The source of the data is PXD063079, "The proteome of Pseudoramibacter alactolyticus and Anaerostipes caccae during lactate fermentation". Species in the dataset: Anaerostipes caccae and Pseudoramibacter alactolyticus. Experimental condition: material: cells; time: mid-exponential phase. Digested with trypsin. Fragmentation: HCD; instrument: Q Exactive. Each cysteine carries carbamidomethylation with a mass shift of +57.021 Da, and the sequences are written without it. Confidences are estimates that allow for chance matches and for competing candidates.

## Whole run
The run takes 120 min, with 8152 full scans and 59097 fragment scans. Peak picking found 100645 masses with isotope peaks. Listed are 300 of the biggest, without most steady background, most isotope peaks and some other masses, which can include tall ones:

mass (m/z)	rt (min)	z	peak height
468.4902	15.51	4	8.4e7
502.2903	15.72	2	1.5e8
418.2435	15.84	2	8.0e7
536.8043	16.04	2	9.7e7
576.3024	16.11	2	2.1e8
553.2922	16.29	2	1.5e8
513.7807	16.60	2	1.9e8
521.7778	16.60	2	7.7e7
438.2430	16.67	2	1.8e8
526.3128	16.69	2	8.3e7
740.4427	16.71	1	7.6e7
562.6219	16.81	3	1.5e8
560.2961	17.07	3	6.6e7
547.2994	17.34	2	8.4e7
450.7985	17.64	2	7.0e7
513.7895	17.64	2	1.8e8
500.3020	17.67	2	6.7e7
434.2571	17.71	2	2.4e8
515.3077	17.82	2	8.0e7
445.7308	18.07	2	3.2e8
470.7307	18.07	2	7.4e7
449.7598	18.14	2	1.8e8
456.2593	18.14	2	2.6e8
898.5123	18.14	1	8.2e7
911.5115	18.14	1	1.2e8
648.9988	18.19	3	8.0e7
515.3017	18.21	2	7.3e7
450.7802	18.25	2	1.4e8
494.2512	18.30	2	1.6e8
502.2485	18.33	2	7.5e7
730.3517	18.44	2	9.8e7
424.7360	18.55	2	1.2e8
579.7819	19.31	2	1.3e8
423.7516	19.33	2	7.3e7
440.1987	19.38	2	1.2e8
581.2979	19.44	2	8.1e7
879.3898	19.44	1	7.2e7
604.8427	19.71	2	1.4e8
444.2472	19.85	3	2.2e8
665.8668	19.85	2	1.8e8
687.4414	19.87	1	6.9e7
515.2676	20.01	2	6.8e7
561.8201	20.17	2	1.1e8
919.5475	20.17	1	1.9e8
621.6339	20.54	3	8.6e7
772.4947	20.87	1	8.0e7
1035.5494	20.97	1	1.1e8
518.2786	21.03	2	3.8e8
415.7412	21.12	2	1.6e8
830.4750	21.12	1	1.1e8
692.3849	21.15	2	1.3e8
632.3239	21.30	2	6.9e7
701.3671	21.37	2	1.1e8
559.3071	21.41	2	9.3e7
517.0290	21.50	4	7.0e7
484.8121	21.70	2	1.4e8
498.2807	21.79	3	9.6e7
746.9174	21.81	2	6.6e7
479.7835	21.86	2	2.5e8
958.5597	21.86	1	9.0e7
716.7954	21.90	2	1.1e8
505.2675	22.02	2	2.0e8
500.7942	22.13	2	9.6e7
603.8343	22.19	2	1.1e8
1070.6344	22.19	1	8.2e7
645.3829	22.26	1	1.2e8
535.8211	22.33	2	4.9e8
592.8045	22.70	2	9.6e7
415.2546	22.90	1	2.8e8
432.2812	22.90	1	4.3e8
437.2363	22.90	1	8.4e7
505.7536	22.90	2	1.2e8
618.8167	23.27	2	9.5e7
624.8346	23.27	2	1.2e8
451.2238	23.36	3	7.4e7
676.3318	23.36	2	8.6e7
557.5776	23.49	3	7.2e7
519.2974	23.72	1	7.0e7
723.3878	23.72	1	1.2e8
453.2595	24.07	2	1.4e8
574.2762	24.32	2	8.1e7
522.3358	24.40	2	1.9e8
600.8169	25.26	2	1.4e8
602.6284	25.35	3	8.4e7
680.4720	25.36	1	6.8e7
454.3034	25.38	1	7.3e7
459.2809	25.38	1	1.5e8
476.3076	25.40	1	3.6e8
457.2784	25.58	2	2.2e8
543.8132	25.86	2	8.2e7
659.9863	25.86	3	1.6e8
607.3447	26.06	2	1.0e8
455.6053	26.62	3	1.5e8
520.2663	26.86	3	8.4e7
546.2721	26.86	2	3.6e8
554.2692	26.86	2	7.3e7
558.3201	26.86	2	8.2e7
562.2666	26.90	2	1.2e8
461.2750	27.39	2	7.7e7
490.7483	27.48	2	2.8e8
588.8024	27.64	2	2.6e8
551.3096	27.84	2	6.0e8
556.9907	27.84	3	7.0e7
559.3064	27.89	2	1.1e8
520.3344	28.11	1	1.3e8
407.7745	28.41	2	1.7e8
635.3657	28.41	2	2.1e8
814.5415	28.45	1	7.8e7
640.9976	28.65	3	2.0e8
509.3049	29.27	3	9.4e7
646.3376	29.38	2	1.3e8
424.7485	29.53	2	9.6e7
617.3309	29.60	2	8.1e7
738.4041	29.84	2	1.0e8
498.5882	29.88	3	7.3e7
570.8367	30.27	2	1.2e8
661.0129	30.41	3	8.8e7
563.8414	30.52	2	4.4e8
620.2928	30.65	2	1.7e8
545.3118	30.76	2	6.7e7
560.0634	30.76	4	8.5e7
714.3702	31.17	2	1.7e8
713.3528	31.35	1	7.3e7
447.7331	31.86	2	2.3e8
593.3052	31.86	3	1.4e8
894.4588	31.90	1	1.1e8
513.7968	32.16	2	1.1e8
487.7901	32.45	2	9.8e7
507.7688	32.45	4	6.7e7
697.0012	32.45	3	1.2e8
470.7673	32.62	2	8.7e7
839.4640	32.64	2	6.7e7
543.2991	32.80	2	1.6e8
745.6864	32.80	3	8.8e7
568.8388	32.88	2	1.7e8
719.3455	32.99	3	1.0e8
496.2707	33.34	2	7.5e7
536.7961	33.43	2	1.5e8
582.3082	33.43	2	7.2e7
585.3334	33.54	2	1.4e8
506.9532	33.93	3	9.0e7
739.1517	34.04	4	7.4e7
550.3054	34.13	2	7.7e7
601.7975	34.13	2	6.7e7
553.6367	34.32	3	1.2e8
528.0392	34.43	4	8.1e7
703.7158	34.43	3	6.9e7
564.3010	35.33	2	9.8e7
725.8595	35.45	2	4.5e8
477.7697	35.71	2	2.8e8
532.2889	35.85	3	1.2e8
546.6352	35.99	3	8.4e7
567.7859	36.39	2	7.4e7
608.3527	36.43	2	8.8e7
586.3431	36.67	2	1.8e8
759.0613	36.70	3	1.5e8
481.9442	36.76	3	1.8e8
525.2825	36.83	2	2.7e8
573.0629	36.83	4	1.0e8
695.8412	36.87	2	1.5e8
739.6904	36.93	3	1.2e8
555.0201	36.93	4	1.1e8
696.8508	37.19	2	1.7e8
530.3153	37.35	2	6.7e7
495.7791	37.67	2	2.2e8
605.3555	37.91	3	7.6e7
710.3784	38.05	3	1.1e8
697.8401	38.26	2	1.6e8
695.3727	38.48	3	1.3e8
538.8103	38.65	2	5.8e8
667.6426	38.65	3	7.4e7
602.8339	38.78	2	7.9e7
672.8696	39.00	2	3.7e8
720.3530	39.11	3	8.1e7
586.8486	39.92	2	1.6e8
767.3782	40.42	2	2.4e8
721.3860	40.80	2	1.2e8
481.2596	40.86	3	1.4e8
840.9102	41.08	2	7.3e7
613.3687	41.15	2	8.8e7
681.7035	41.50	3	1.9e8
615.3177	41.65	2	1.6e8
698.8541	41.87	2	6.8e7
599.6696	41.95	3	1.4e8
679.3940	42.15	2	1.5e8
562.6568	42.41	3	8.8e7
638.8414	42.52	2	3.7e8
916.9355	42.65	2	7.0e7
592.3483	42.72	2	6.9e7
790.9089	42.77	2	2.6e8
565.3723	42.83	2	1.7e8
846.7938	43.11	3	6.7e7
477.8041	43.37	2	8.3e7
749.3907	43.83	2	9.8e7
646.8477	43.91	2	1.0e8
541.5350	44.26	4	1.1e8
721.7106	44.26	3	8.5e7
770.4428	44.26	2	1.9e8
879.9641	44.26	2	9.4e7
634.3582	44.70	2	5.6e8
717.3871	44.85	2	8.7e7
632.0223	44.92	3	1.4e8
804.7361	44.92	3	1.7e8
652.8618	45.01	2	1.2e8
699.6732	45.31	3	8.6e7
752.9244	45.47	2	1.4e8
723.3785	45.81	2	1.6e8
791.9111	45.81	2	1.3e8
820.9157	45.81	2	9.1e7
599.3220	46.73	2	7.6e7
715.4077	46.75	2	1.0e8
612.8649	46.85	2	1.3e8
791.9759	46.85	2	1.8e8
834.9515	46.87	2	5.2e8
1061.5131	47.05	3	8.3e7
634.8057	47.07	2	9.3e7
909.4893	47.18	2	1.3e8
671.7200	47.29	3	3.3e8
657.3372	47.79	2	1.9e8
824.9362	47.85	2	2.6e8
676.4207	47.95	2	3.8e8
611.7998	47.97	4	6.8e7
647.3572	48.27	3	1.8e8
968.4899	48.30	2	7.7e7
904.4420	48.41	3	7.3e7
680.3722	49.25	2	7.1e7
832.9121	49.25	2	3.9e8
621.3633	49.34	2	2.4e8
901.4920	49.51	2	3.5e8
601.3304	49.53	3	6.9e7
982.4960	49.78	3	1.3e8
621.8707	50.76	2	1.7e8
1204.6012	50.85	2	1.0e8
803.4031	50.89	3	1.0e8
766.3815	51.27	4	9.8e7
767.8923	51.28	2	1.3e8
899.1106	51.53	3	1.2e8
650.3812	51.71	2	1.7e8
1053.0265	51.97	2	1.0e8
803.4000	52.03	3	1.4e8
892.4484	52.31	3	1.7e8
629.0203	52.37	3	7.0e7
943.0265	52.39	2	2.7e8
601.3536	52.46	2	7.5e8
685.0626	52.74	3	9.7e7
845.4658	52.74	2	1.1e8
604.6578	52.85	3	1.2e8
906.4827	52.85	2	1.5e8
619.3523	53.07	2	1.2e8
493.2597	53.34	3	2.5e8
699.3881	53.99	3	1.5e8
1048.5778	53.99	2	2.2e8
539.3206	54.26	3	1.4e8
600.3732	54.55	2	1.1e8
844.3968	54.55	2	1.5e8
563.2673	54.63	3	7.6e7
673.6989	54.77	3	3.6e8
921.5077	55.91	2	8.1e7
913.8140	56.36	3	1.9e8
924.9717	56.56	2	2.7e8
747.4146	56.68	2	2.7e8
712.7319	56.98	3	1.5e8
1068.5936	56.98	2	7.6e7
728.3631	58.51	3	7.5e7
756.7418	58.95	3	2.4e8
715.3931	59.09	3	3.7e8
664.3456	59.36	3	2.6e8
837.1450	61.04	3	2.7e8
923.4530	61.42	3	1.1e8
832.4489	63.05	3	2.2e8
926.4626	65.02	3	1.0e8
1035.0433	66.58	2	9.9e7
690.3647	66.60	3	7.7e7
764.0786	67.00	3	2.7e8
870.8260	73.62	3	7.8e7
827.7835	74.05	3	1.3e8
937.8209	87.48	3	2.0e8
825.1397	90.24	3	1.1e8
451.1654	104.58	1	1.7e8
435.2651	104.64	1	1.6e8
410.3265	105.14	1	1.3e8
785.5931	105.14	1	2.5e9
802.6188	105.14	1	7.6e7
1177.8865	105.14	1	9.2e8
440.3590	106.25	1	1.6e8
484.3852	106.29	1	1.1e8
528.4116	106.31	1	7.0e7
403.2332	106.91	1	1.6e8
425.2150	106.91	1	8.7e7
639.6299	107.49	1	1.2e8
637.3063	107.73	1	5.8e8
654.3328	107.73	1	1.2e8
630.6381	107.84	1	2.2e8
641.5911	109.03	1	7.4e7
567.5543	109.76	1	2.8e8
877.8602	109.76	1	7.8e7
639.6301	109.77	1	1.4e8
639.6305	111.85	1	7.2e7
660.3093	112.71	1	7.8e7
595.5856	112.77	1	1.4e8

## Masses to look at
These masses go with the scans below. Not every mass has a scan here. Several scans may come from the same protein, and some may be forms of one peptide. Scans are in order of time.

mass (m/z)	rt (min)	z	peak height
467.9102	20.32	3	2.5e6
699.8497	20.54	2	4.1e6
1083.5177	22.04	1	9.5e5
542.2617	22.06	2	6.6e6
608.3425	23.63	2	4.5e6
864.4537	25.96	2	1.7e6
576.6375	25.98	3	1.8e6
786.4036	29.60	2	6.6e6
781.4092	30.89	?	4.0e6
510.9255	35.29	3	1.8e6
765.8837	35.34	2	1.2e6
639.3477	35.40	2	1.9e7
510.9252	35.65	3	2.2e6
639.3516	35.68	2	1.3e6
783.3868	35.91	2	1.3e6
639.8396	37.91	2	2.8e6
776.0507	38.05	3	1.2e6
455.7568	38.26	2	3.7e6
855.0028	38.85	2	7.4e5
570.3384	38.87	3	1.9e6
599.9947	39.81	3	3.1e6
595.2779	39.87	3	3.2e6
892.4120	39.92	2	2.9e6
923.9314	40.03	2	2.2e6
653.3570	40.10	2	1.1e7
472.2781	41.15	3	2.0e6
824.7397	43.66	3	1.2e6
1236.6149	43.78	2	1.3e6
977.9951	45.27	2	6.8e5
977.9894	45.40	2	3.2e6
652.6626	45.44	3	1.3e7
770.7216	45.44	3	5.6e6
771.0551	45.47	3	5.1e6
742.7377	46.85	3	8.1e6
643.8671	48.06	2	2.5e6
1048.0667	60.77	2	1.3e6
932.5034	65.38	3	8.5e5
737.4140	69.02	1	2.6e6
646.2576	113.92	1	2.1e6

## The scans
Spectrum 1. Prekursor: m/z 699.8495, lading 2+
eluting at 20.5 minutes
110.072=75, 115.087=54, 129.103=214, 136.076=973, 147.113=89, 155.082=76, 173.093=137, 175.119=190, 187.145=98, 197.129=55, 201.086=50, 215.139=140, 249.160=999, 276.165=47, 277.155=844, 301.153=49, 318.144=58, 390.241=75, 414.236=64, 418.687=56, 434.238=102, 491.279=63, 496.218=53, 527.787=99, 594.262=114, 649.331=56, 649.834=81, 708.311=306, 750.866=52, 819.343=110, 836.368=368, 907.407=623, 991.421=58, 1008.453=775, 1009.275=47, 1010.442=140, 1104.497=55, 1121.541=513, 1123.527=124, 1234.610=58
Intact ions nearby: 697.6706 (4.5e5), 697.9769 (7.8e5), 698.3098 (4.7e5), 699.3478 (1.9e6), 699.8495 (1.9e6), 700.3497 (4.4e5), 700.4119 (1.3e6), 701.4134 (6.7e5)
Rank 1: YLLTAQNCSATR at M+1 (99%)
Protein: phosphoenolpyruvate carboxykinase (ATP) (ANACAC_02536, B0MFK0, Anaerostipes caccae)
Annotated peaks: immonium Y at 136.076 | int(TA-H2O) at 155.082 | int(TA) at 173.093 | y1 at 175.119 | int(LT-CO) at 187.145 | int(LT-H2O) at 197.129 | int(LT) at 215.139 | a2 at 249.160 | y2 at 276.165 | b2 at 277.155 | int(TAQ) at 301.153 | b3 at 390.241 | int(LTAQ) at 414.236 | y7++ at 418.687 | y4 at 434.238 | b4 at 491.279 | y9-NH3++ at 496.218 | y5 at 594.262 | y6 at 708.311 | y7-NH3 at 819.343 | y7 at 836.368 | y8 at 907.407 | y9-NH3 at 991.421 | y9 at 1008.453 | b10-H2O at 1104.497 | y10 at 1121.541 | y11 at 1234.610

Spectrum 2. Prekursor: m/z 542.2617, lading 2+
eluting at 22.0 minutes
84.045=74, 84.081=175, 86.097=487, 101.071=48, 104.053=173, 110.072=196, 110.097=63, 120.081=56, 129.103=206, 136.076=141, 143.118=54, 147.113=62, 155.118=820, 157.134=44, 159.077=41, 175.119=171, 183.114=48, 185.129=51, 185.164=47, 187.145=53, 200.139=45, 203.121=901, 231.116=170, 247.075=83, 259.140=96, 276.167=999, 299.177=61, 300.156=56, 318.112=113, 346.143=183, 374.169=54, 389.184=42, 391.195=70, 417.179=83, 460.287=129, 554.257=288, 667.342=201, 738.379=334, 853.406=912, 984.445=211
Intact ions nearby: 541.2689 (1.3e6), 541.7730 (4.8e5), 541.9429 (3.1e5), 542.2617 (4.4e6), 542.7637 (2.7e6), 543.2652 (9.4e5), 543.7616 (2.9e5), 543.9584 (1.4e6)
Rank 1: VMDAIYDTR (99%)
Protein: phosphoenolpyruvate carboxykinase (ATP) (ANACAC_02536, B0MFK0, Anaerostipes caccae)
Annotated peaks: immonium L/I at 86.097 | immonium M at 104.053 | immonium Y at 136.076 | int(AI-CO) at 157.134 | y1 at 175.119 | int(AI) at 185.129 | a2 at 203.121 | b2 at 231.116 | int(MD) at 247.075 | y2-NH3 at 259.140 | y2 at 276.167 | int(DAI) at 300.156 | int(MDA) at 318.112 | b3 at 346.143 | y3-NH3 at 374.169 | a4 at 389.184 | y3 at 391.195 | b4 at 417.179 | y4 at 554.257 | y5 at 667.342 | y6 at 738.379 | y7 at 853.406 | y8 at 984.445

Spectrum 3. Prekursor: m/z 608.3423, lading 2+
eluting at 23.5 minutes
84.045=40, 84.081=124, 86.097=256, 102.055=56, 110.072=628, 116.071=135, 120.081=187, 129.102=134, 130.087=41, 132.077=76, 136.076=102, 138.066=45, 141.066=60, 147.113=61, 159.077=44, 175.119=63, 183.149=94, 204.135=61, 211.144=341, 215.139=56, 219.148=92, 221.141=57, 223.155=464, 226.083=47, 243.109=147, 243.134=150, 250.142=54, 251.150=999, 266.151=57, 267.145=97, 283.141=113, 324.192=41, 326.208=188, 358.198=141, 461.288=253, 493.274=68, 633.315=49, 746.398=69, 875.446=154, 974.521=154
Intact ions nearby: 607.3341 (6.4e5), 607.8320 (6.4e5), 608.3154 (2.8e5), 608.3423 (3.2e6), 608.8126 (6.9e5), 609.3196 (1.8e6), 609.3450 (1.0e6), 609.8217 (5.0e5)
Rank 1: no peptide assigned

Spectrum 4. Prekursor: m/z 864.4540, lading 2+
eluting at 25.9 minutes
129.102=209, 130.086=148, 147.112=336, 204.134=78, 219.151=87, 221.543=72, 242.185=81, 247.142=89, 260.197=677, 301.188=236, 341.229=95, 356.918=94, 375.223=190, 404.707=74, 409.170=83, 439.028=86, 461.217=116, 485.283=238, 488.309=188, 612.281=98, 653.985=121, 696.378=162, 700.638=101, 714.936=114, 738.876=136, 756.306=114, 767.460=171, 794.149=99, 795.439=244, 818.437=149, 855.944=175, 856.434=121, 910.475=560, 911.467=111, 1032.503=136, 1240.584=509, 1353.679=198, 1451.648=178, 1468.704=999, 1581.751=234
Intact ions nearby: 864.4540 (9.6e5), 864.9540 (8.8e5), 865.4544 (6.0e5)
Rank 1: RIAGSPNVDTNDLDLK (99%)
Protein: phosphoenolpyruvate carboxykinase (ATP) (ANACAC_02536, B0MFK0, Anaerostipes caccae)
Annotated peaks: y1-H2O at 129.102 | y1-NH3 at 130.086 | y1 at 147.112 | y2-H2O at 242.185 | y2 at 260.197 | b3 at 341.229 | y3 at 375.223 | b5 at 485.283 | y4 at 488.309 | b12-NH3++ at 612.281 | b7 at 696.378 | b8 at 795.439 | y7 at 818.437 | parent-NH3++ at 855.944 | b9 at 910.475 | y9 at 1032.503 | b12 at 1240.584 | b13 at 1353.679 | b14 at 1468.704

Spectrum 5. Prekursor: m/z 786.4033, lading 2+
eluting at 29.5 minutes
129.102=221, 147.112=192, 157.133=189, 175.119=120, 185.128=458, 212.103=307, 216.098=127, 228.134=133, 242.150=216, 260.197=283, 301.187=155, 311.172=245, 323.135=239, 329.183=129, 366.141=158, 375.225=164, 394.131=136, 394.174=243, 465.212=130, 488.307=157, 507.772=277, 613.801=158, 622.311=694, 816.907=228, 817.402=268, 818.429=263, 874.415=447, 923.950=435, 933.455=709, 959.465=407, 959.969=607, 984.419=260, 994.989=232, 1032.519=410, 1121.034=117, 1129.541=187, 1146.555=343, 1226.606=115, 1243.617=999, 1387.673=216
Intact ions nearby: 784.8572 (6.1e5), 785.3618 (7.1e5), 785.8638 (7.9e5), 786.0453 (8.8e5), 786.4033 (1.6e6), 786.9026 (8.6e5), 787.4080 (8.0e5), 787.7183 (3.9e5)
Against scan 4, the neutral mass is about 156.10 Da lighter. Shared peaks include that scan's y1, y2, y3, y4, y7 and y9. Moved by the same mass: that scan's b3 to 185.128 (b2 here), b5 to 329.183 (b4 here).
Rank 1: IAGSPNVDTNDLDLK (99%)
Protein: phosphoenolpyruvate carboxykinase (ATP) (ANACAC_02536, B0MFK0, Anaerostipes caccae)
Annotated peaks: y1-H2O at 129.102 | y1 at 147.112 | a2 at 157.133 | b2 at 185.128 | int(PN) at 212.103 | int(TN) at 216.098 | b3 at 242.150 | y2 at 260.197 | a4 at 301.187 | b4-H2O at 311.172 | b4 at 329.183 | y3 at 375.225 | y4 at 488.307 | y11-NH3++ at 613.801 | y11++ at 622.311 | y7 at 818.429 | y8 at 933.455 | y9 at 1032.519 | y10-NH3 at 1129.541 | y10 at 1146.555 | y11-NH3 at 1226.606 | y11 at 1243.617 | y13 at 1387.673

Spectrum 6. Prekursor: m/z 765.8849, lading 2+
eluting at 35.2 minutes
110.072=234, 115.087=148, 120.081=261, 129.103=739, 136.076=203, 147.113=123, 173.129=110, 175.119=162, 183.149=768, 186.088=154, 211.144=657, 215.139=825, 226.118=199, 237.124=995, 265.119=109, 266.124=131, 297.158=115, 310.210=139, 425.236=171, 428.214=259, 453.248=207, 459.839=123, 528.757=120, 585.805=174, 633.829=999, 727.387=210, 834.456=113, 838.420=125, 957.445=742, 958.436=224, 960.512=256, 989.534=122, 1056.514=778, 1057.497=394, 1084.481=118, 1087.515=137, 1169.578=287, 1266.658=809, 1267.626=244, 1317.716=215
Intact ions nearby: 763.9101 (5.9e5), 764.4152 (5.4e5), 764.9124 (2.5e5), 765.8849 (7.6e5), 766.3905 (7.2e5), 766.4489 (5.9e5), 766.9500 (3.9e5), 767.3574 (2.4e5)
Rank 1: TYPLVDDYNKFR (99%)
Protein: phosphoenolpyruvate carboxykinase (ATP) (ANACAC_02536, B0MFK0, Anaerostipes caccae)
Annotated peaks: immonium F at 120.081 | immonium Y at 136.076 | y1 at 175.119 | int(PL-CO) at 183.149 | int(PL) at 211.144 | a2 at 237.124 | b2 at 265.119 | y8++ at 528.757 | y10++ at 633.829 | y5 at 727.387 | y7 at 957.445 | y8 at 1056.514 | y10 at 1266.658

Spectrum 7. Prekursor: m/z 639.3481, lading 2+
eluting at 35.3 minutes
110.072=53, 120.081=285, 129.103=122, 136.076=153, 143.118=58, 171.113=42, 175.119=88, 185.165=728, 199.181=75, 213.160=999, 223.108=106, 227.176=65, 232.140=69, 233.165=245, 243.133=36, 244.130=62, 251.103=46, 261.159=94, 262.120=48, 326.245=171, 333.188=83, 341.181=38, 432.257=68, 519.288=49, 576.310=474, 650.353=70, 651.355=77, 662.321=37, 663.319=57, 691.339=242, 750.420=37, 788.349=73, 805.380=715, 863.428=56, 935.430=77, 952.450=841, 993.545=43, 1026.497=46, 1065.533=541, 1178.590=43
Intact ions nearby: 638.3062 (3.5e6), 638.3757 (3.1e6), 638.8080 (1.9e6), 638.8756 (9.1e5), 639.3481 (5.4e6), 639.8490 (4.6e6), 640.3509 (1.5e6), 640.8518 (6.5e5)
Rank 1: VLLFNDGSVTGR (99%)
Protein: phosphoenolpyruvate carboxykinase (ATP) (ANACAC_02536, B0MFK0, Anaerostipes caccae)
Annotated peaks: immonium F at 120.081 | y1 at 175.119 | a2 at 185.165 | int(LL-CO) at 199.181 | b2 at 213.160 | int(LL) at 227.176 | y2 at 232.140 | int(LF-CO) at 233.165 | int(GSV) at 244.130 | int(LF) at 261.159 | int(FN) at 262.120 | b3 at 326.245 | y3 at 333.188 | y4 at 432.257 | y5 at 519.288 | y6 at 576.310 | y7 at 691.339 | y8-NH3 at 788.349 | y8 at 805.380 | y9-NH3 at 935.430 | y9 at 952.450 | y10 at 1065.533

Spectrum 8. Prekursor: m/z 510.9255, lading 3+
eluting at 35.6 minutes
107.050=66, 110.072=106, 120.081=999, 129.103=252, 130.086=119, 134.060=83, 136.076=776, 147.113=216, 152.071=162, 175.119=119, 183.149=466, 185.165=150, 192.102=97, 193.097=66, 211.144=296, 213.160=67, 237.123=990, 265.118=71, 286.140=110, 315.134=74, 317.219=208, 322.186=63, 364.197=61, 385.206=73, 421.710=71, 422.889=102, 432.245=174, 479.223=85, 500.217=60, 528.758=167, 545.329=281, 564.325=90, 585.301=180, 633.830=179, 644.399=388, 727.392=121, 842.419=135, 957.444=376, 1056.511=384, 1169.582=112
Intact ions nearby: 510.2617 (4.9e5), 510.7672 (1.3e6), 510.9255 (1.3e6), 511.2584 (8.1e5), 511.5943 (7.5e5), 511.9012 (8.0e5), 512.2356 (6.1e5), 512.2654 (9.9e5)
Same neutral mass as scan 6, at another charge and at about the same time. The peaks in common include scan 6's b2, y1, y5, y7, y8, y8++ and y10++.
Rank 1: TYPLVDDYNKFR (99%)
Protein: phosphoenolpyruvate carboxykinase (ATP) (ANACAC_02536, B0MFK0, Anaerostipes caccae)
Annotated peaks: immonium F at 120.081 | immonium Y at 136.076 | y1 at 175.119 | int(PL-CO) at 183.149 | int(LV-CO) at 185.165 | int(PL) at 211.144 | int(LV) at 213.160 | a2 at 237.123 | b2 at 265.118 | y2 at 322.186 | y5++ at 364.197 | y6++ at 421.710 | y10+++ at 422.889 | y7++ at 479.223 | y8++ at 528.758 | y4 at 564.325 | y9++ at 585.301 | y10++ at 633.830 | y5 at 727.392 | y6 at 842.419 | y7 at 957.444 | y8 at 1056.511 | y9 at 1169.582

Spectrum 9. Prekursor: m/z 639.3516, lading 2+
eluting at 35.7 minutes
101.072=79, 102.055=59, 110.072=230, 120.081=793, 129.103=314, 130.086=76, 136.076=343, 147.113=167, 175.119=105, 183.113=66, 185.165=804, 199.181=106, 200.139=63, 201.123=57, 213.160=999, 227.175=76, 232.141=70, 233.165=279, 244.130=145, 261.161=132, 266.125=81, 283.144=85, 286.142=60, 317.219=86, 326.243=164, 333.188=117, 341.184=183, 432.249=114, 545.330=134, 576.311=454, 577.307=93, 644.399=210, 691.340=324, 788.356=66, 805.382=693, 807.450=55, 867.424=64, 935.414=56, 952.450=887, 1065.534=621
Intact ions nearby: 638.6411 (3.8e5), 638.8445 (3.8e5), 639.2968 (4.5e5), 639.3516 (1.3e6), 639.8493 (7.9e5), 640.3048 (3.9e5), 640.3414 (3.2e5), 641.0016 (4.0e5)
The same precursor as scan 7 and at about the same time. The peaks in common include that scan's y1, y2, y3, y6, y7, y8, y9 and y10.
Rank 1: VLLFNDGSVTGR (90%)
Protein: phosphoenolpyruvate carboxykinase (ATP) (ANACAC_02536, B0MFK0, Anaerostipes caccae)
Annotated peaks: immonium F at 120.081 | y1 at 175.119 | int(VT-H2O) at 183.113 | a2 at 185.165 | int(LL-CO) at 199.181 | int(VT) at 201.123 | b2 at 213.160 | int(LL) at 227.175 | y2 at 232.141 | int(LF-CO) at 233.165 | int(GSV) at 244.130 | int(LF) at 261.161 | b3 at 326.243 | y3 at 333.188 | y6 at 576.311 | y7 at 691.340 | y8-NH3 at 788.356 | y8 at 805.382 | y9-NH3 at 935.414 | y9 at 952.450 | y10 at 1065.534

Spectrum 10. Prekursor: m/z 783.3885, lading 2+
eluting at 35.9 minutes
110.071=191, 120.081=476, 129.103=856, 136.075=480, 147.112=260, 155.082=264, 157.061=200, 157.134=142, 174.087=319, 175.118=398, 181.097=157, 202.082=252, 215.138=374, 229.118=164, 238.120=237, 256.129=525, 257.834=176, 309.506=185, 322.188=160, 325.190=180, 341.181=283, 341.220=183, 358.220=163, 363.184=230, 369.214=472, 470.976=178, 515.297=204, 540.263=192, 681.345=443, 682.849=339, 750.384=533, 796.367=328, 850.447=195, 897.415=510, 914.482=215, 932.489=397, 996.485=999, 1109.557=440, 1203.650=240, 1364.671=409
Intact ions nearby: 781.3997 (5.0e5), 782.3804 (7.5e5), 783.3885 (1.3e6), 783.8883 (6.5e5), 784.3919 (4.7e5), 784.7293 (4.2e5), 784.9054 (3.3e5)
Rank 1: NSPGTIVTDM[+15.9949]PVYR (99%)
Protein: phosphoenolpyruvate carboxykinase (ATP) (ANACAC_02536, B0MFK0, Anaerostipes caccae)
Annotated peaks: immonium Y at 136.075 | a2 at 174.087 | y1 at 175.118 | b2 at 202.082 | int(PGT-H2O) at 238.120 | int(PGT) at 256.129 | int(PGTI) at 369.214 | y5 at 681.345 | y12++ at 682.849 | y6 at 796.367 | y7 at 897.415 | y8-CH4SO at 932.489 | y8 at 996.485 | y9 at 1109.557 | y12 at 1364.671

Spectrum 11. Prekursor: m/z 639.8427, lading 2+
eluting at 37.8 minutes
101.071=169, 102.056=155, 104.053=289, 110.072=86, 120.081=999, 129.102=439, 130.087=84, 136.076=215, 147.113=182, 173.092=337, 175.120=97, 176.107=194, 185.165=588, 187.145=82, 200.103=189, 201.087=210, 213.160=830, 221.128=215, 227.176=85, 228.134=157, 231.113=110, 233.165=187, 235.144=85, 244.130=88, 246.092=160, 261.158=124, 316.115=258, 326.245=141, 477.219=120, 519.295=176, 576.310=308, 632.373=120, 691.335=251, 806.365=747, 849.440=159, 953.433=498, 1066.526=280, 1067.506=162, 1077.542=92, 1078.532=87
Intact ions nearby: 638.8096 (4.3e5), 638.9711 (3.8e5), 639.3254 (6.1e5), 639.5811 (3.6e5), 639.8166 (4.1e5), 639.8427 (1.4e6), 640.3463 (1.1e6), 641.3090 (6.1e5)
Compared with scan 9, this peptide measures about 0.98 Da heavier. Recurring here: scan 9's b2, b3, y1, y6 and y7. Moved by the same mass: that scan's y8 to 806.365, y9 to 953.433, y10 to 1066.526.
Rank 1: VLLFN[+0.9840]DGSVTGR (99%)
Protein: phosphoenolpyruvate carboxykinase (ATP) (ANACAC_02536, B0MFK0, Anaerostipes caccae)
Annotated peaks: immonium F at 120.081 | y1 at 175.120 | a2 at 185.165 | b2 at 213.160 | int(LL) at 227.176 | int(LF-CO) at 233.165 | int(GSV) at 244.130 | int(LF) at 261.158 | b3 at 326.245 | y9++ at 477.219 | y5 at 519.295 | y6 at 576.310 | y7 at 691.335 | y8 at 806.365 | y9 at 953.433 | y10 at 1066.526

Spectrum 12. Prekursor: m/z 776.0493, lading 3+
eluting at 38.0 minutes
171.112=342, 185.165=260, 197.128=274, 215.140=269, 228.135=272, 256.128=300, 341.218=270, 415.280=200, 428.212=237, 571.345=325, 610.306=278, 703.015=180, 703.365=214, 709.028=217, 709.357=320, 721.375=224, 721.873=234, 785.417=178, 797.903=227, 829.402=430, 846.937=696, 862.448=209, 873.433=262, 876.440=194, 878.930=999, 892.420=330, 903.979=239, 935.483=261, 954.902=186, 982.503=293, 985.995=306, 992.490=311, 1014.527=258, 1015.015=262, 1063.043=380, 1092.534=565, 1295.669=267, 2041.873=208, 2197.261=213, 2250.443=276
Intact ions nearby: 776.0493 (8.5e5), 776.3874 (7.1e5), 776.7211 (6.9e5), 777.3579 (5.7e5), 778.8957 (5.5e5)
Rank 1: NSPGTIVTDM[+15.9949]PVYRGEEFGLK (90%)
Protein: phosphoenolpyruvate carboxykinase (ATP) (ANACAC_02536, B0MFK0, Anaerostipes caccae)
Annotated peaks: int(PGT) at 256.128 | y19+++ at 709.028 | y19+++ isotope at 709.357 | y12++ at 721.375 | y12++ isotope at 721.873 | y14++ at 829.402 | y15-CH4SO++ at 846.937 | y15++ at 878.930 | y8 at 935.483 | y17++ at 985.995 | y18++ at 1014.527 | y19++ at 1063.043

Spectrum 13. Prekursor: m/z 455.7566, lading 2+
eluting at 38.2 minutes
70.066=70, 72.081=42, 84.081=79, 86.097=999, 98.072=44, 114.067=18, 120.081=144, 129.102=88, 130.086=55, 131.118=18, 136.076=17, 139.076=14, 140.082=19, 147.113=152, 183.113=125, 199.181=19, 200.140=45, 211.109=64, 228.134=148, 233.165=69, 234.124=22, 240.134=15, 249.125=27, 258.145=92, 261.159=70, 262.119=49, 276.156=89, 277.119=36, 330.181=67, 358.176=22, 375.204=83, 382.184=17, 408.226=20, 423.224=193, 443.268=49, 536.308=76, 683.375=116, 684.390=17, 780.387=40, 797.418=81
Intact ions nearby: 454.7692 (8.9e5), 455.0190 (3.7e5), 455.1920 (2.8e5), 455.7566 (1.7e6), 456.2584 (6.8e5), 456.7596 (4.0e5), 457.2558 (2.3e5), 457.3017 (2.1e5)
Rank 1: LNFIFEK (99%)
Protein: phosphoenolpyruvate carboxykinase (ATP) (ANACAC_02536, B0MFK0, Anaerostipes caccae)
Annotated peaks: immonium K-NH3 at 84.081 | immonium L/I at 86.097 | immonium F at 120.081 | y1-H2O at 129.102 | y1-NH3 at 130.086 | y1 at 147.113 | a2 at 200.140 | b2-NH3 at 211.109 | b2 at 228.134 | int(FI-CO) at 233.165 | int(NF-CO) at 234.124 | int(FE-CO) at 249.125 | y2-H2O at 258.145 | int(FI) at 261.159 | int(NF) at 262.119 | y2 at 276.156 | int(FE) at 277.119 | b3-NH3 at 358.176 | b3 at 375.204 | int(FIF) at 408.226 | y3 at 423.224 | y4 at 536.308 | y5 at 683.375 | y6-NH3 at 780.387 | y6 at 797.418

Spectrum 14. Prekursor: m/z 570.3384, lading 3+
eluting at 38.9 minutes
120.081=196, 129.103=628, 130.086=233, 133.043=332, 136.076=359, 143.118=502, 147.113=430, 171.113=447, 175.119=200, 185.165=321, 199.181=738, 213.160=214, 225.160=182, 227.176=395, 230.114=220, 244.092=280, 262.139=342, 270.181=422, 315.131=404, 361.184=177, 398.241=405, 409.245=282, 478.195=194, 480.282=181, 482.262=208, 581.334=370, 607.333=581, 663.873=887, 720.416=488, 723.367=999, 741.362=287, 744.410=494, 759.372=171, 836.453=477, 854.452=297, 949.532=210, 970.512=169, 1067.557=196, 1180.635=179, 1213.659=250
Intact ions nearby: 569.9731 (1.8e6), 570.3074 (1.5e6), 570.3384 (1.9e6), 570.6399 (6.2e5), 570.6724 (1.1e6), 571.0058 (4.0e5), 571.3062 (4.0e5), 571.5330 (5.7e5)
Rank 1: GLVILAATNRPEVLDK (90%)
Protein: ATP-dependent zinc metalloprotease FtsH (ftsH, B0MH96, Anaerostipes caccae)
Annotated peaks: y1-H2O at 129.103 | y1-NH3 at 130.086 | a2 at 143.118 | y1 at 147.113 | b2 at 171.113 | y2 at 262.139 | b3 at 270.181 | y11++ at 607.333 | y12++ at 663.873 | y13++ at 720.416 | y11 at 1213.659
Looks chimeric with: ELKEVCLLDQAYVK, charge 3, m/z 569.97; its peaks: y3 at 409.245 | y4 at 480.282 | y6 at 723.367 | b6 at 759.372 | y7 at 836.453 | y8 at 949.532

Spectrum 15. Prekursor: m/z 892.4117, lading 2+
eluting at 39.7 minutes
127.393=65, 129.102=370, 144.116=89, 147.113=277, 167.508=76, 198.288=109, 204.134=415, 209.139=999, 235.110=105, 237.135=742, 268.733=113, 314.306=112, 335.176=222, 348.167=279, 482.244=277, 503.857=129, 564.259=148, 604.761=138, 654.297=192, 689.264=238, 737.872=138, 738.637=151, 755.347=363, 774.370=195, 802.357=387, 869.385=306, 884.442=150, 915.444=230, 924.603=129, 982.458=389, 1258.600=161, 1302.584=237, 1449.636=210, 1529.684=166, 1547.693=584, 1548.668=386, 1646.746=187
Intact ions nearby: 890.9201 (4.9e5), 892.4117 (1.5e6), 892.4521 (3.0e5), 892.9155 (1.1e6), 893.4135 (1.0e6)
Rank 1: HVECYILNTGDFMGK (99%)
Protein: phosphoenolpyruvate carboxykinase (ATP) (ANACAC_02536, B0MFK0, Anaerostipes caccae)
Annotated peaks: y1-H2O at 129.102 | y1 at 147.113 | y2 at 204.134 | a2 at 209.139 | b2 at 237.135 | y3 at 335.176 | b3-H2O at 348.167 | y4 at 482.244 | y6 at 654.297 | b5 at 689.264 | y7 at 755.347 | b6 at 802.357 | y8 at 869.385 | b7 at 915.444 | y9 at 982.458 | y11 at 1258.600 | b11 at 1302.584 | b12 at 1449.636 | y13-H2O at 1529.684 | y13 at 1547.693 | y14 at 1646.746

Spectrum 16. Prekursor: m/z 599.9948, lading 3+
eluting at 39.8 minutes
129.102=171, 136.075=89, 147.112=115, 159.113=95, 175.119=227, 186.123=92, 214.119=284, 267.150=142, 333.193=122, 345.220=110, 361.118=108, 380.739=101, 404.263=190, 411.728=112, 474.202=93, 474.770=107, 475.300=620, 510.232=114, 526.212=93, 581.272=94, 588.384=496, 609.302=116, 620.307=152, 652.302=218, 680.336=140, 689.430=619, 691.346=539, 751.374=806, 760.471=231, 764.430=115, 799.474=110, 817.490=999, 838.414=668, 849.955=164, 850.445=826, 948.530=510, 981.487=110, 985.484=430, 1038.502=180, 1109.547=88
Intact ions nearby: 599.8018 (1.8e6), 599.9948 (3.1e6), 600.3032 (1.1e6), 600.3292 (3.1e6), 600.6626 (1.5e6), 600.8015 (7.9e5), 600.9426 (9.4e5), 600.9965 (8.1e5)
Rank 1: VN[+0.9840]GSHLAAVMGATLATKR (35%)
Protein: phosphoenolpyruvate carboxykinase (ATP) (ANACAC_02536, B0MFK0, Anaerostipes caccae), if the peptide is right
Annotated peaks: y1 at 175.119 | y6++ at 345.220 | y7++ at 380.739 | y3 at 404.263 | y9++ at 474.770 | y4 at 475.300 | y5 at 588.384 | b6 at 609.302 | b7 at 680.336 | y6 at 689.430 | b8 at 751.374 | y7 at 760.471 | y8-H2O at 799.474 | y8 at 817.490 | y17++ at 849.955 | b9 at 850.445 | y9 at 948.530 | b10 at 981.487 | b11 at 1038.502 | b12 at 1109.547

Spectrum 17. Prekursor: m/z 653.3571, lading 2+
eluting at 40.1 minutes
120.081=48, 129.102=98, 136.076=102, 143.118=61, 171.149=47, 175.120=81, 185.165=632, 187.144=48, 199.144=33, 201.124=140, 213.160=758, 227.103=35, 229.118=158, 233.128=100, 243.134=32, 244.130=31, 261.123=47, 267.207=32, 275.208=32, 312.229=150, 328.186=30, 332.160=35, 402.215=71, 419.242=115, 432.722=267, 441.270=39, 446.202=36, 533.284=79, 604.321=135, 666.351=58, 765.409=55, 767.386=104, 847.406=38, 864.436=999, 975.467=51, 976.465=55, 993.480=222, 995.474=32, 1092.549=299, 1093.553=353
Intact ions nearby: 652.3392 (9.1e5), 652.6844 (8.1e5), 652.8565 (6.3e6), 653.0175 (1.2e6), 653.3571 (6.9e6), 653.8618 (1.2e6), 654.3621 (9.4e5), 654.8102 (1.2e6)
Rank 1: LVVEPYANPFR at M+1 (99%)
Protein: phosphoenolpyruvate carboxykinase (ATP) (ANACAC_02536, B0MFK0, Anaerostipes caccae)
Annotated peaks: immonium F at 120.081 | immonium Y at 136.076 | int(VV-CO) at 171.149 | y1 at 175.120 | a2 at 185.165 | int(VV) at 199.144 | int(VE-CO) at 201.124 | b2 at 213.160 | int(EP) at 227.103 | int(VE) at 229.118 | int(PY-CO) at 233.128 | int(PY) at 261.123 | b3 at 312.229 | int(VVE) at 328.186 | int(PYA) at 332.160 | y3-NH3 at 402.215 | y3 at 419.242 | y7++ at 432.722 | b4 at 441.270 | int(PYAN) at 446.202 | y4 at 533.284 | y5 at 604.321 | y6 at 767.386 | y7-NH3 at 847.406 | y7 at 864.436 | y8-H2O at 975.467 | y8-H2O isotope at 976.465 | y8 at 993.480 | y9 at 1092.549 | y9 isotope at 1093.553

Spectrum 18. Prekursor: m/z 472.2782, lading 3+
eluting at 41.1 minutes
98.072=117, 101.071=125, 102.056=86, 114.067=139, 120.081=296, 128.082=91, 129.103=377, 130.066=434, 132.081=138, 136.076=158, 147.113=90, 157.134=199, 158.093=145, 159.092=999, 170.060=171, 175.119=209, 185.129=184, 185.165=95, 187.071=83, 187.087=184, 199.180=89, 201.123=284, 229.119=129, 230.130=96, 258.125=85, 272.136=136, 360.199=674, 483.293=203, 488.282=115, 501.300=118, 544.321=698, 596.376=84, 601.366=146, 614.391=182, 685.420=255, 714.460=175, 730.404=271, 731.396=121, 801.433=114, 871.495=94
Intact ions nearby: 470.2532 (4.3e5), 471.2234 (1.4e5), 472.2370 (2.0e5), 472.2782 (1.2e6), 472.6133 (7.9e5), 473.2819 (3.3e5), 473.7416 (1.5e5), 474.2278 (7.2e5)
Rank 1: KGTLTIAWAIANR (99%)
Protein: phosphoenolpyruvate carboxykinase (ATP) (ANACAC_02536, B0MFK0, Anaerostipes caccae)
Annotated peaks: int(IA-CO) at 157.134 | y1-NH3 at 158.093 | immonium W at 159.092 | y1 at 175.119 | int(IA) at 185.129 | int(AW-CO) at 230.130 | int(AW) at 258.125 | y2-NH3 at 272.136 | y3 at 360.199 | b5-H2O at 483.293 | b5 at 501.300 | y5 at 544.321 | b6-H2O at 596.376 | b6 at 614.391 | b7 at 685.420 | y6 at 730.404 | y7 at 801.433 | b8 at 871.495

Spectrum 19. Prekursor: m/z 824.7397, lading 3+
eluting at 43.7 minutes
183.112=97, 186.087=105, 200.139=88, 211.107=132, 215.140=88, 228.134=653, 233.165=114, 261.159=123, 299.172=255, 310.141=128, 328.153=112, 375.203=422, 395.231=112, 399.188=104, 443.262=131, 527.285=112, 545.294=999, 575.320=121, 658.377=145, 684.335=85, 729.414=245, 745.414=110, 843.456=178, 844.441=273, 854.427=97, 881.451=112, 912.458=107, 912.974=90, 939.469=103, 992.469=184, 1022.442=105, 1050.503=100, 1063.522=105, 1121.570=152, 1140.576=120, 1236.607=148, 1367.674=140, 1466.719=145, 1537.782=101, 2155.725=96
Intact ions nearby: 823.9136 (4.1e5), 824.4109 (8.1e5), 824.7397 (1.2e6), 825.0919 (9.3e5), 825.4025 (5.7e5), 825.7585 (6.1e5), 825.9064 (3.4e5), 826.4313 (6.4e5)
Rank 1: LNFIFEKDTQDGGYNALPTEAK at M+1 (85%)
Protein: phosphoenolpyruvate carboxykinase (ATP) (ANACAC_02536, B0MFK0, Anaerostipes caccae)
Annotated peaks: int(NA) at 186.087 | a2 at 200.139 | b2-NH3 at 211.107 | b2 at 228.134 | int(FI-CO) at 233.165 | int(FI) at 261.159 | int(NAL) at 299.172 | int(PTE-H2O) at 310.141 | int(PTE) at 328.153 | b3 at 375.203 | int(PTEA) at 399.188 | y5-H2O at 527.285 | y5 at 545.294 | y6 at 658.377 | y7 at 729.414 | y8 at 843.456 | y18++ at 992.469

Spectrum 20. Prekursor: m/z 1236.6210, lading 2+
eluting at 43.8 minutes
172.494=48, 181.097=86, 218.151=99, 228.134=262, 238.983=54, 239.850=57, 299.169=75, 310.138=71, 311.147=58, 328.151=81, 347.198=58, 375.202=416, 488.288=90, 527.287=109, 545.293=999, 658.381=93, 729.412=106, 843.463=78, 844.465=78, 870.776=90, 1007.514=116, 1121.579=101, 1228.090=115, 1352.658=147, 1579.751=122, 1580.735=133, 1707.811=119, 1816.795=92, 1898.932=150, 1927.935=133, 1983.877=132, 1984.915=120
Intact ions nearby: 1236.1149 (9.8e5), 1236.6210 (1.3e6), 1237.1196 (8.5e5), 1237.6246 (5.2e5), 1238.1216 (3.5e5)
Rank 1: LNFIFEKDTQDGGYNALPTEAK at M+1 (65%) or LNFIFEKDTQ[+0.9840]DGGYNALPTEAK (20%)
The extra dalton could be deamidation or an isotope peak.
Protein: phosphoenolpyruvate carboxykinase (ATP) (ANACAC_02536, B0MFK0, Anaerostipes caccae)
Annotated peaks, assuming the first: y2 at 218.151 | b2 at 228.134 | int(PTE-H2O) at 310.138 | int(PTE) at 328.151 | y3 at 347.198 | b3 at 375.202 | b4 at 488.288 | y5-H2O at 527.287 | y5 at 545.293 | y6 at 658.381 | y7 at 729.412 | y8 at 843.463 | y8 isotope at 844.465 | b8 at 1007.514 | y15 at 1579.751 | y16 at 1707.811

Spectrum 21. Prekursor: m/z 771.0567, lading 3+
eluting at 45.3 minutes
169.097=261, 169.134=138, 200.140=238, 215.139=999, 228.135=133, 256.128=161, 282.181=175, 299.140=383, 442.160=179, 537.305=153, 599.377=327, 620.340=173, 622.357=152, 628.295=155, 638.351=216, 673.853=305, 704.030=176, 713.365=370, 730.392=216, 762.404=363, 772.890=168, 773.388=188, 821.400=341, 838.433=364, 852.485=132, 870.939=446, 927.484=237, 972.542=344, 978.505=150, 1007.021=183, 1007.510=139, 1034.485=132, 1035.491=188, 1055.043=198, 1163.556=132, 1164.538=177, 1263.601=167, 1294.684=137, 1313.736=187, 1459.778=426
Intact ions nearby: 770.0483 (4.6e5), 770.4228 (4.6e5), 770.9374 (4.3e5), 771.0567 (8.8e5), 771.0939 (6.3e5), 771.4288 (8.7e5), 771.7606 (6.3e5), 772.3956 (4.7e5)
Rank 1: NSPGTIVTDMPVYRGEEFGLK at M+1 (90%)
Protein: phosphoenolpyruvate carboxykinase (ATP) (ANACAC_02536, B0MFK0, Anaerostipes caccae)
Annotated peaks: int(PGT) at 256.128 | b3 at 299.140 | y12++ at 713.365 | y14++ at 821.400 | y15++ at 870.939 | y16++ at 927.484 | y19++ at 1055.043 | y11 at 1294.684

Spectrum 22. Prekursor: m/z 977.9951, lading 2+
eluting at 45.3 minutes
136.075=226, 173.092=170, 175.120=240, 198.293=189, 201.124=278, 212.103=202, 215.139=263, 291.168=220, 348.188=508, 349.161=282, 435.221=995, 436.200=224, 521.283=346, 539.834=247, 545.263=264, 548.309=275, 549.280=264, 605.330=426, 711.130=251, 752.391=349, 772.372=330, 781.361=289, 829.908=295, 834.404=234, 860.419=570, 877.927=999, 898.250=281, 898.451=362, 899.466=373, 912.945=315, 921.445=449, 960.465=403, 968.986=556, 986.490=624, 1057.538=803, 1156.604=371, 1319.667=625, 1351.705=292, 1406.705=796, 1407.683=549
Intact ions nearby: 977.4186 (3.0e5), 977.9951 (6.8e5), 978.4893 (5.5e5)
Rank 1: LSPNHSYVASFFGLSGSGK (90%)
Protein: phosphoenolpyruvate carboxykinase (ATP) (ANACAC_02536, B0MFK0, Anaerostipes caccae)
Annotated peaks: immonium Y at 136.075 | b2 at 201.124 | int(PN) at 212.103 | y3 at 291.168 | y4 at 348.188 | int(PNH) at 349.161 | y5 at 435.221 | a5 at 521.283 | y6 at 548.309 | b5 at 549.280 | y7 at 605.330 | y8 at 752.391 | y15++ at 772.372 | b7-H2O at 781.361 | y17++ at 877.927 | b8 at 898.451 | y9 at 899.466 | y18-NH3++ at 912.945 | y18++ at 921.445 | parent-H2O++ at 968.986 | y10 at 986.490 | y11 at 1057.538 | y12 at 1156.604 | y13 at 1319.667 | y14 at 1406.705 | b13 at 1407.683

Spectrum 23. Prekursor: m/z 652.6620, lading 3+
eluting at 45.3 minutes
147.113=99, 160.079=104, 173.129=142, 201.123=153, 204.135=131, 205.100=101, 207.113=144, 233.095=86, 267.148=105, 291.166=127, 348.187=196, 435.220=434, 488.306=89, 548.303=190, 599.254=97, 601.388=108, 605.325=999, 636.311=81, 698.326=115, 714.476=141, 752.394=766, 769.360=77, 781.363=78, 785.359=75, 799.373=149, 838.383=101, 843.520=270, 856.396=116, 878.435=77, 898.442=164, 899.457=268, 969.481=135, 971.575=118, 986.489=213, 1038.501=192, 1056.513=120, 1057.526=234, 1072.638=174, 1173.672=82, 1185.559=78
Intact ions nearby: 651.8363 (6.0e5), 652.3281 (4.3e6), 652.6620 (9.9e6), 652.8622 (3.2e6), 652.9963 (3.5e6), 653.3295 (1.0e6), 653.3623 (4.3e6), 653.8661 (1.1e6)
Rank 1: LSPNHSYVASFFGLSGSGK at M+1 (99%)
Protein: phosphoenolpyruvate carboxykinase (ATP) (ANACAC_02536, B0MFK0, Anaerostipes caccae)
Annotated peaks: y1 at 147.113 | a2 at 173.129 | b2 at 201.123 | y2 at 204.135 | y3 at 291.166 | y4 at 348.187 | y5 at 435.220 | y6 at 548.303 | int(PNHSY) at 599.254 | y7 at 605.325 | b6 at 636.311 | int(PNHSYV) at 698.326 | y8 at 752.394 | b7-H2O at 781.363 | b7 at 799.373 | b8 at 898.442 | y9 at 899.457 | b9 at 969.481 | y10 at 986.489 | b10-H2O at 1038.501 | b10 at 1056.513 | y11 at 1057.526 | b11-H2O at 1185.559

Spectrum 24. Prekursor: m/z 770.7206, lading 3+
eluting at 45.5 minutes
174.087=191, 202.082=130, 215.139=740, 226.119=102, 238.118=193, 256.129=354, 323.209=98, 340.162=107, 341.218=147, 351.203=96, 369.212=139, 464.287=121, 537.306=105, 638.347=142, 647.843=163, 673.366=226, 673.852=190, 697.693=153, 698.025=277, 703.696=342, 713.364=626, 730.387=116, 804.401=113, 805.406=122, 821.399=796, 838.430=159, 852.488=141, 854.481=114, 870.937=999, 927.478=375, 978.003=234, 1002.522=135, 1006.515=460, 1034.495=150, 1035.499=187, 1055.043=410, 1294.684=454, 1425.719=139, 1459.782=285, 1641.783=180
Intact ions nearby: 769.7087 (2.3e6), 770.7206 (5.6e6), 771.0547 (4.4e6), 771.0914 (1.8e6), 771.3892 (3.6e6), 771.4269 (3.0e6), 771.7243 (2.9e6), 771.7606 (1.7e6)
Against scan 12, this peptide measures about 15.99 Da lighter. Moved by the same mass, divided by the ion's charge: scan 12's y14++ to 821.399, y15++ to 870.937, y17++ to 978.003, y18++ to 1006.515, y19++ to 1055.043.
Rank 1: NSPGTIVTDMPVYRGEEFGLK (90%)
Protein: phosphoenolpyruvate carboxykinase (ATP) (ANACAC_02536, B0MFK0, Anaerostipes caccae)
Annotated peaks: a2 at 174.087 | b2 at 202.082 | int(TI) at 215.139 | int(PGT-H2O) at 238.118 | int(PGT) at 256.129 | int(PGTI) at 369.212 | y4 at 464.287 | y11++ at 647.843 | y19+++ at 703.696 | y12++ at 713.364 | y14++ at 821.399 | y15++ at 870.937 | y16++ at 927.478 | y17++ at 978.003 | y18++ at 1006.515 | y19++ at 1055.043 | y11 at 1294.684 | y12 at 1425.719 | y14 at 1641.783

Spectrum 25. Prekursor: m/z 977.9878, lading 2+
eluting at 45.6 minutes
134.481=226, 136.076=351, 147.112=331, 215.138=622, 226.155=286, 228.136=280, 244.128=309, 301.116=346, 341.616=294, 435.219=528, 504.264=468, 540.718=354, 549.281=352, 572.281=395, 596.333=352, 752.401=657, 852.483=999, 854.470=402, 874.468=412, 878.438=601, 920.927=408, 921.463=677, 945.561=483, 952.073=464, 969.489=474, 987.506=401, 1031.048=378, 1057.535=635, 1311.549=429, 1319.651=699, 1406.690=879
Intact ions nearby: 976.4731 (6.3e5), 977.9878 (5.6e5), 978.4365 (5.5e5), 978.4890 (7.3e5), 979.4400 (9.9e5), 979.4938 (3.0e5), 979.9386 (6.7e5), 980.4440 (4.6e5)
The same precursor as scan 22 and at about the same time. Shared peaks include that scan's b5, y5, y8, y11, y13, y14 and y18++.
Rank 1: LSPNHSYVASFFGLSGSGK (90%)
Protein: phosphoenolpyruvate carboxykinase (ATP) (ANACAC_02536, B0MFK0, Anaerostipes caccae)
Annotated peaks: immonium Y at 136.076 | y1 at 147.112 | y5 at 435.219 | b5 at 549.281 | y8 at 752.401 | y18++ at 921.463 | b9 at 969.489 | y11 at 1057.535 | y13 at 1319.651 | y14 at 1406.690

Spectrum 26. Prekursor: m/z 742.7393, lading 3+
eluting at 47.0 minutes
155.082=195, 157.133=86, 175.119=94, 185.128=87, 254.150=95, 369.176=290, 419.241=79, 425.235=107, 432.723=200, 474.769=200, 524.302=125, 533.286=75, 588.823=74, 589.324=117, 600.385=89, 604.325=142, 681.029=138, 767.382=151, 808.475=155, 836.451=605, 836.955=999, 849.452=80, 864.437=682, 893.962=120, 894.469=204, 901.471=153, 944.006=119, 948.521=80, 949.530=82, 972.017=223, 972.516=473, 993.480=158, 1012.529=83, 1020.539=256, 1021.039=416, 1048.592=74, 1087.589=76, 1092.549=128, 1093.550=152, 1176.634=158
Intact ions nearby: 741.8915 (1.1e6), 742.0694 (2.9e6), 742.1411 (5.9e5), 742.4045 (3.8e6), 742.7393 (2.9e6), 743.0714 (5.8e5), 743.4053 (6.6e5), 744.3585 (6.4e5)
Rank 1: LAPGVDPNRLVVEPYANPFR at M+2 (99%)
Protein: phosphoenolpyruvate carboxykinase (ATP) (ANACAC_02536, B0MFK0, Anaerostipes caccae)
Annotated peaks: int(PG) at 155.082 | a2 at 157.133 | y1 at 175.119 | b2 at 185.128 | int(PGV) at 254.150 | int(PGVD) at 369.176 | y3 at 419.241 | y7++ at 432.723 | y4 at 533.286 | y5 at 604.325 | y6 at 767.382 | y14++ at 836.451 | y14++ isotope at 836.955 | y7 at 864.437 | y15++ at 893.962 | b17-H2O++ at 894.469 | y17++ at 972.017 | y17++ isotope at 972.516 | y8 at 993.480 | y18++ at 1020.539 | y18++ isotope at 1021.039 | y9 at 1092.549 | y9 isotope at 1093.550

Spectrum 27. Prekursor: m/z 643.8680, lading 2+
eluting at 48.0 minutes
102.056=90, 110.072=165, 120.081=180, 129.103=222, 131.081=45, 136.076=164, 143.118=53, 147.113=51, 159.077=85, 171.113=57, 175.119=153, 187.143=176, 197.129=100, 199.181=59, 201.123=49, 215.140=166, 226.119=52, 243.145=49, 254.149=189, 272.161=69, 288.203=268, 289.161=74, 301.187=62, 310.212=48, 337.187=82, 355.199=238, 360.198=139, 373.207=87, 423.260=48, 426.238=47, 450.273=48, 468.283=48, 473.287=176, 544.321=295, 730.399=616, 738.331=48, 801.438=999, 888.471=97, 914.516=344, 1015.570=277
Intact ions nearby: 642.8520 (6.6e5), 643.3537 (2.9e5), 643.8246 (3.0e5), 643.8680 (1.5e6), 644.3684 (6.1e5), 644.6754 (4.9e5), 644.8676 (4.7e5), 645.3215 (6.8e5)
Compared with scan 18, the neutral mass is about 128.09 Da lighter. The peaks in common include that scan's y1, y3, y5, y6 and y7. Moved by the same mass: that scan's b5 to 373.207 (b4 here).
Rank 1: GTLTIAWAIANR (99%)
Protein: phosphoenolpyruvate carboxykinase (ATP) (ANACAC_02536, B0MFK0, Anaerostipes caccae)
Annotated peaks: a2 at 131.081 | b2 at 159.077 | y1 at 175.119 | int(TL-CO) at 187.143 | int(TL-H2O) at 197.129 | int(TL) at 215.140 | b3-H2O at 254.149 | b3 at 272.161 | y2 at 289.161 | b4-H2O at 355.199 | y3 at 360.198 | b4 at 373.207 | b5-H2O at 468.283 | y4 at 473.287 | y5 at 544.321 | y6 at 730.399 | y7 at 801.438 | y8 at 914.516 | y9 at 1015.570

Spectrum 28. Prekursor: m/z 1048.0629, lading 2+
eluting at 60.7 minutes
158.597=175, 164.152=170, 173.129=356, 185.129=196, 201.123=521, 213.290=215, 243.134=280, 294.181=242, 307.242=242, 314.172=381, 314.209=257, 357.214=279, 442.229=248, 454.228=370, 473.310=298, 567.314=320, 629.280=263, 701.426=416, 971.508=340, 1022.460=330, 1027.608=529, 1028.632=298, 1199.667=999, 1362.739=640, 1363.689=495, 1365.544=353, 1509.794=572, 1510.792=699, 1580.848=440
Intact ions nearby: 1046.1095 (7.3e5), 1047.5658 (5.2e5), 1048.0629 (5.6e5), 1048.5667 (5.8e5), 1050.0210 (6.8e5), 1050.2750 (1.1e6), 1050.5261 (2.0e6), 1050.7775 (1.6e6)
Rank 1: SIIEAAFYGN[+0.9840]NVIEVVNLK at M+1 (60%) or SIIEAAFYGNN[+0.9840]VIEVVNLK at M+1 (10%)
Protein: phosphoenolpyruvate carboxykinase (ATP) (ANACAC_02536, B0MFK0, Anaerostipes caccae), if the peptide is right
Annotated peaks, assuming the first: a2 at 173.129 | b2 at 201.123 | int(IE) at 243.134 | int(IEA) at 314.172 | b3 at 314.209 | y3-NH3 at 357.214 | int(N[+0.9840]NVI) at 442.229 | y4 at 473.310 | b6-H2O at 567.314 | y6 at 701.426 | y9 at 1027.608 | y11 at 1199.667 | y12 at 1362.739 | y13 at 1509.794 | y13 isotope at 1510.792 | y14 at 1580.848

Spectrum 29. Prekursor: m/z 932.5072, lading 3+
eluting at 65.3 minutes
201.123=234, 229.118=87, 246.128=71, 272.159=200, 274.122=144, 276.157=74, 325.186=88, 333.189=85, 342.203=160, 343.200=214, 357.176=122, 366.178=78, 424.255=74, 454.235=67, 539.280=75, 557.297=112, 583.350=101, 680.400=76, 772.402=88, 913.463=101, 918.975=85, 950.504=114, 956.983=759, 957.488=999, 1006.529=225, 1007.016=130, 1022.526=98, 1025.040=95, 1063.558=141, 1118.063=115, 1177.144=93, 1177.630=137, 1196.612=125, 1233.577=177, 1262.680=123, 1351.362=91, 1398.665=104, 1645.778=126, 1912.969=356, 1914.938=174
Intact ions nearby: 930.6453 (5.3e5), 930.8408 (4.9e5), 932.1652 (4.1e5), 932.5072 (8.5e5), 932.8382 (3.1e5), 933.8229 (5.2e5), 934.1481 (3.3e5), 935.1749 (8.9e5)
Rank 1: TVAAVDLLVPGIGEIIGGSQREDDLEK at M+1 (90%)
Protein: Asparagine--tRNA ligase (asnS, B0MGM0, Anaerostipes caccae)
Annotated peaks: b2 at 201.123 | int(DL) at 229.118 | b3 at 272.159 | y2 at 276.157 | b4-H2O at 325.186 | int(DLL) at 342.203 | b4 at 343.200 | int(AAVD) at 357.176 | b5-H2O at 424.255 | int(PGIGE) at 454.235 | b6-H2O at 539.280 | b6 at 557.297 | y18++ at 956.983 | y18++ isotope at 957.488 | y19++ at 1006.529 | y11 at 1233.577 | y15 at 1645.778 | y18 at 1912.969

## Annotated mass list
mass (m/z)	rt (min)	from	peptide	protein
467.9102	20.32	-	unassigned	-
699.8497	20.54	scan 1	YLLTAQNCSATR at M+1	phosphoenolpyruvate carboxykinase (ATP) (B0MFK0)
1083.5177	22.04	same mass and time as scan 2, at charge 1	VMDAIYDTR	phosphoenolpyruvate carboxykinase (ATP) (B0MFK0)
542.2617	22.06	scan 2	VMDAIYDTR	phosphoenolpyruvate carboxykinase (ATP) (B0MFK0)
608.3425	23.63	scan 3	unassigned	-
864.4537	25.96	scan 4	RIAGSPNVDTNDLDLK	phosphoenolpyruvate carboxykinase (ATP) (B0MFK0)
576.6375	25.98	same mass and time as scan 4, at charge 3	RIAGSPNVDTNDLDLK	phosphoenolpyruvate carboxykinase (ATP) (B0MFK0)
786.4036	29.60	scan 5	IAGSPNVDTNDLDLK	phosphoenolpyruvate carboxykinase (ATP) (B0MFK0)
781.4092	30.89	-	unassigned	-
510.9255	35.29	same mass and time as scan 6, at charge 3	TYPLVDDYNKFR	phosphoenolpyruvate carboxykinase (ATP) (B0MFK0)
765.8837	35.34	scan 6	TYPLVDDYNKFR	phosphoenolpyruvate carboxykinase (ATP) (B0MFK0)
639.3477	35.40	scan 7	VLLFNDGSVTGR	phosphoenolpyruvate carboxykinase (ATP) (B0MFK0)
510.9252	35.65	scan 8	TYPLVDDYNKFR	phosphoenolpyruvate carboxykinase (ATP) (B0MFK0)
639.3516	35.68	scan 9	VLLFNDGSVTGR	phosphoenolpyruvate carboxykinase (ATP) (B0MFK0)
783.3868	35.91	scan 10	NSPGTIVTDM[+15.9949]PVYR	phosphoenolpyruvate carboxykinase (ATP) (B0MFK0)
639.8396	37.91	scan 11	VLLFN[+0.9840]DGSVTGR	phosphoenolpyruvate carboxykinase (ATP) (B0MFK0)
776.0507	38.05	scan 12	NSPGTIVTDM[+15.9949]PVYRGEEFGLK	phosphoenolpyruvate carboxykinase (ATP) (B0MFK0)
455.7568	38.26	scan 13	LNFIFEK	phosphoenolpyruvate carboxykinase (ATP) (B0MFK0)
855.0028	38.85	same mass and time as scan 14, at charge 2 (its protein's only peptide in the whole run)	GLVILAATNRPEVLDK	ftsH (rests on one peptide)
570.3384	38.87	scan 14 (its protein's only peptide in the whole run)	GLVILAATNRPEVLDK	ftsH (rests on one peptide)
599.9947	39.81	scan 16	VN[+0.9840]GSHLAAVMGATLATKR (only a guess)	phosphoenolpyruvate carboxykinase (ATP) (B0MFK0), if the peptide is right
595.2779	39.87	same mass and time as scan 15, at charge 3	HVECYILNTGDFMGK	phosphoenolpyruvate carboxykinase (ATP) (B0MFK0)
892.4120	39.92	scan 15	HVECYILNTGDFMGK	phosphoenolpyruvate carboxykinase (ATP) (B0MFK0)
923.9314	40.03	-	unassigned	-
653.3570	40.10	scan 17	LVVEPYANPFR at M+1	phosphoenolpyruvate carboxykinase (ATP) (B0MFK0)
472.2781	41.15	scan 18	KGTLTIAWAIANR	phosphoenolpyruvate carboxykinase (ATP) (B0MFK0)
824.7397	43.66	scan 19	LNFIFEKDTQDGGYNALPTEAK at M+1	phosphoenolpyruvate carboxykinase (ATP) (B0MFK0)
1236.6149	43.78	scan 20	LNFIFEKDTQDGGYNALPTEAK at M+1 (uncertain)	phosphoenolpyruvate carboxykinase (ATP) (B0MFK0)
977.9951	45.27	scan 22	LSPNHSYVASFFGLSGSGK	phosphoenolpyruvate carboxykinase (ATP) (B0MFK0)
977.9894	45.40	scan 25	LSPNHSYVASFFGLSGSGK	phosphoenolpyruvate carboxykinase (ATP) (B0MFK0)
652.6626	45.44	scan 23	LSPNHSYVASFFGLSGSGK at M+1	phosphoenolpyruvate carboxykinase (ATP) (B0MFK0)
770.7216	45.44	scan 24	NSPGTIVTDMPVYRGEEFGLK	phosphoenolpyruvate carboxykinase (ATP) (B0MFK0)
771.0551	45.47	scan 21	NSPGTIVTDMPVYRGEEFGLK at M+1	phosphoenolpyruvate carboxykinase (ATP) (B0MFK0)
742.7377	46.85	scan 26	LAPGVDPNRLVVEPYANPFR at M+2	phosphoenolpyruvate carboxykinase (ATP) (B0MFK0)
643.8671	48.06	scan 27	GTLTIAWAIANR	phosphoenolpyruvate carboxykinase (ATP) (B0MFK0)
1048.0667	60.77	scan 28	SIIEAAFYGN[+0.9840]NVIEVVNLK at M+1 (uncertain)	phosphoenolpyruvate carboxykinase (ATP) (B0MFK0), if the peptide is right
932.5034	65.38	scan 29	TVAAVDLLVPGIGEIIGGSQREDDLEK at M+1	asnS
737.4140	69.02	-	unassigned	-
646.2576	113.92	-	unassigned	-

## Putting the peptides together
- Scans 1, 2, 4, 5, 6, 7, 8, 9, 10, 11, 12, 13, 15, 17, 18, 19, 20, 21, 22, 23, 24, 25, 26 and 27: 16 peptides of phosphoenolpyruvate carboxykinase (ATP) (ANACAC_02536, B0MFK0, Anaerostipes caccae). These scans cover residues 50-70, 75-86, 92-116, 219-231, 246-264, 318-329, 408-439, 446-460 and 519-540 of its 555 residues. Scans 16 and 28 may belong here too.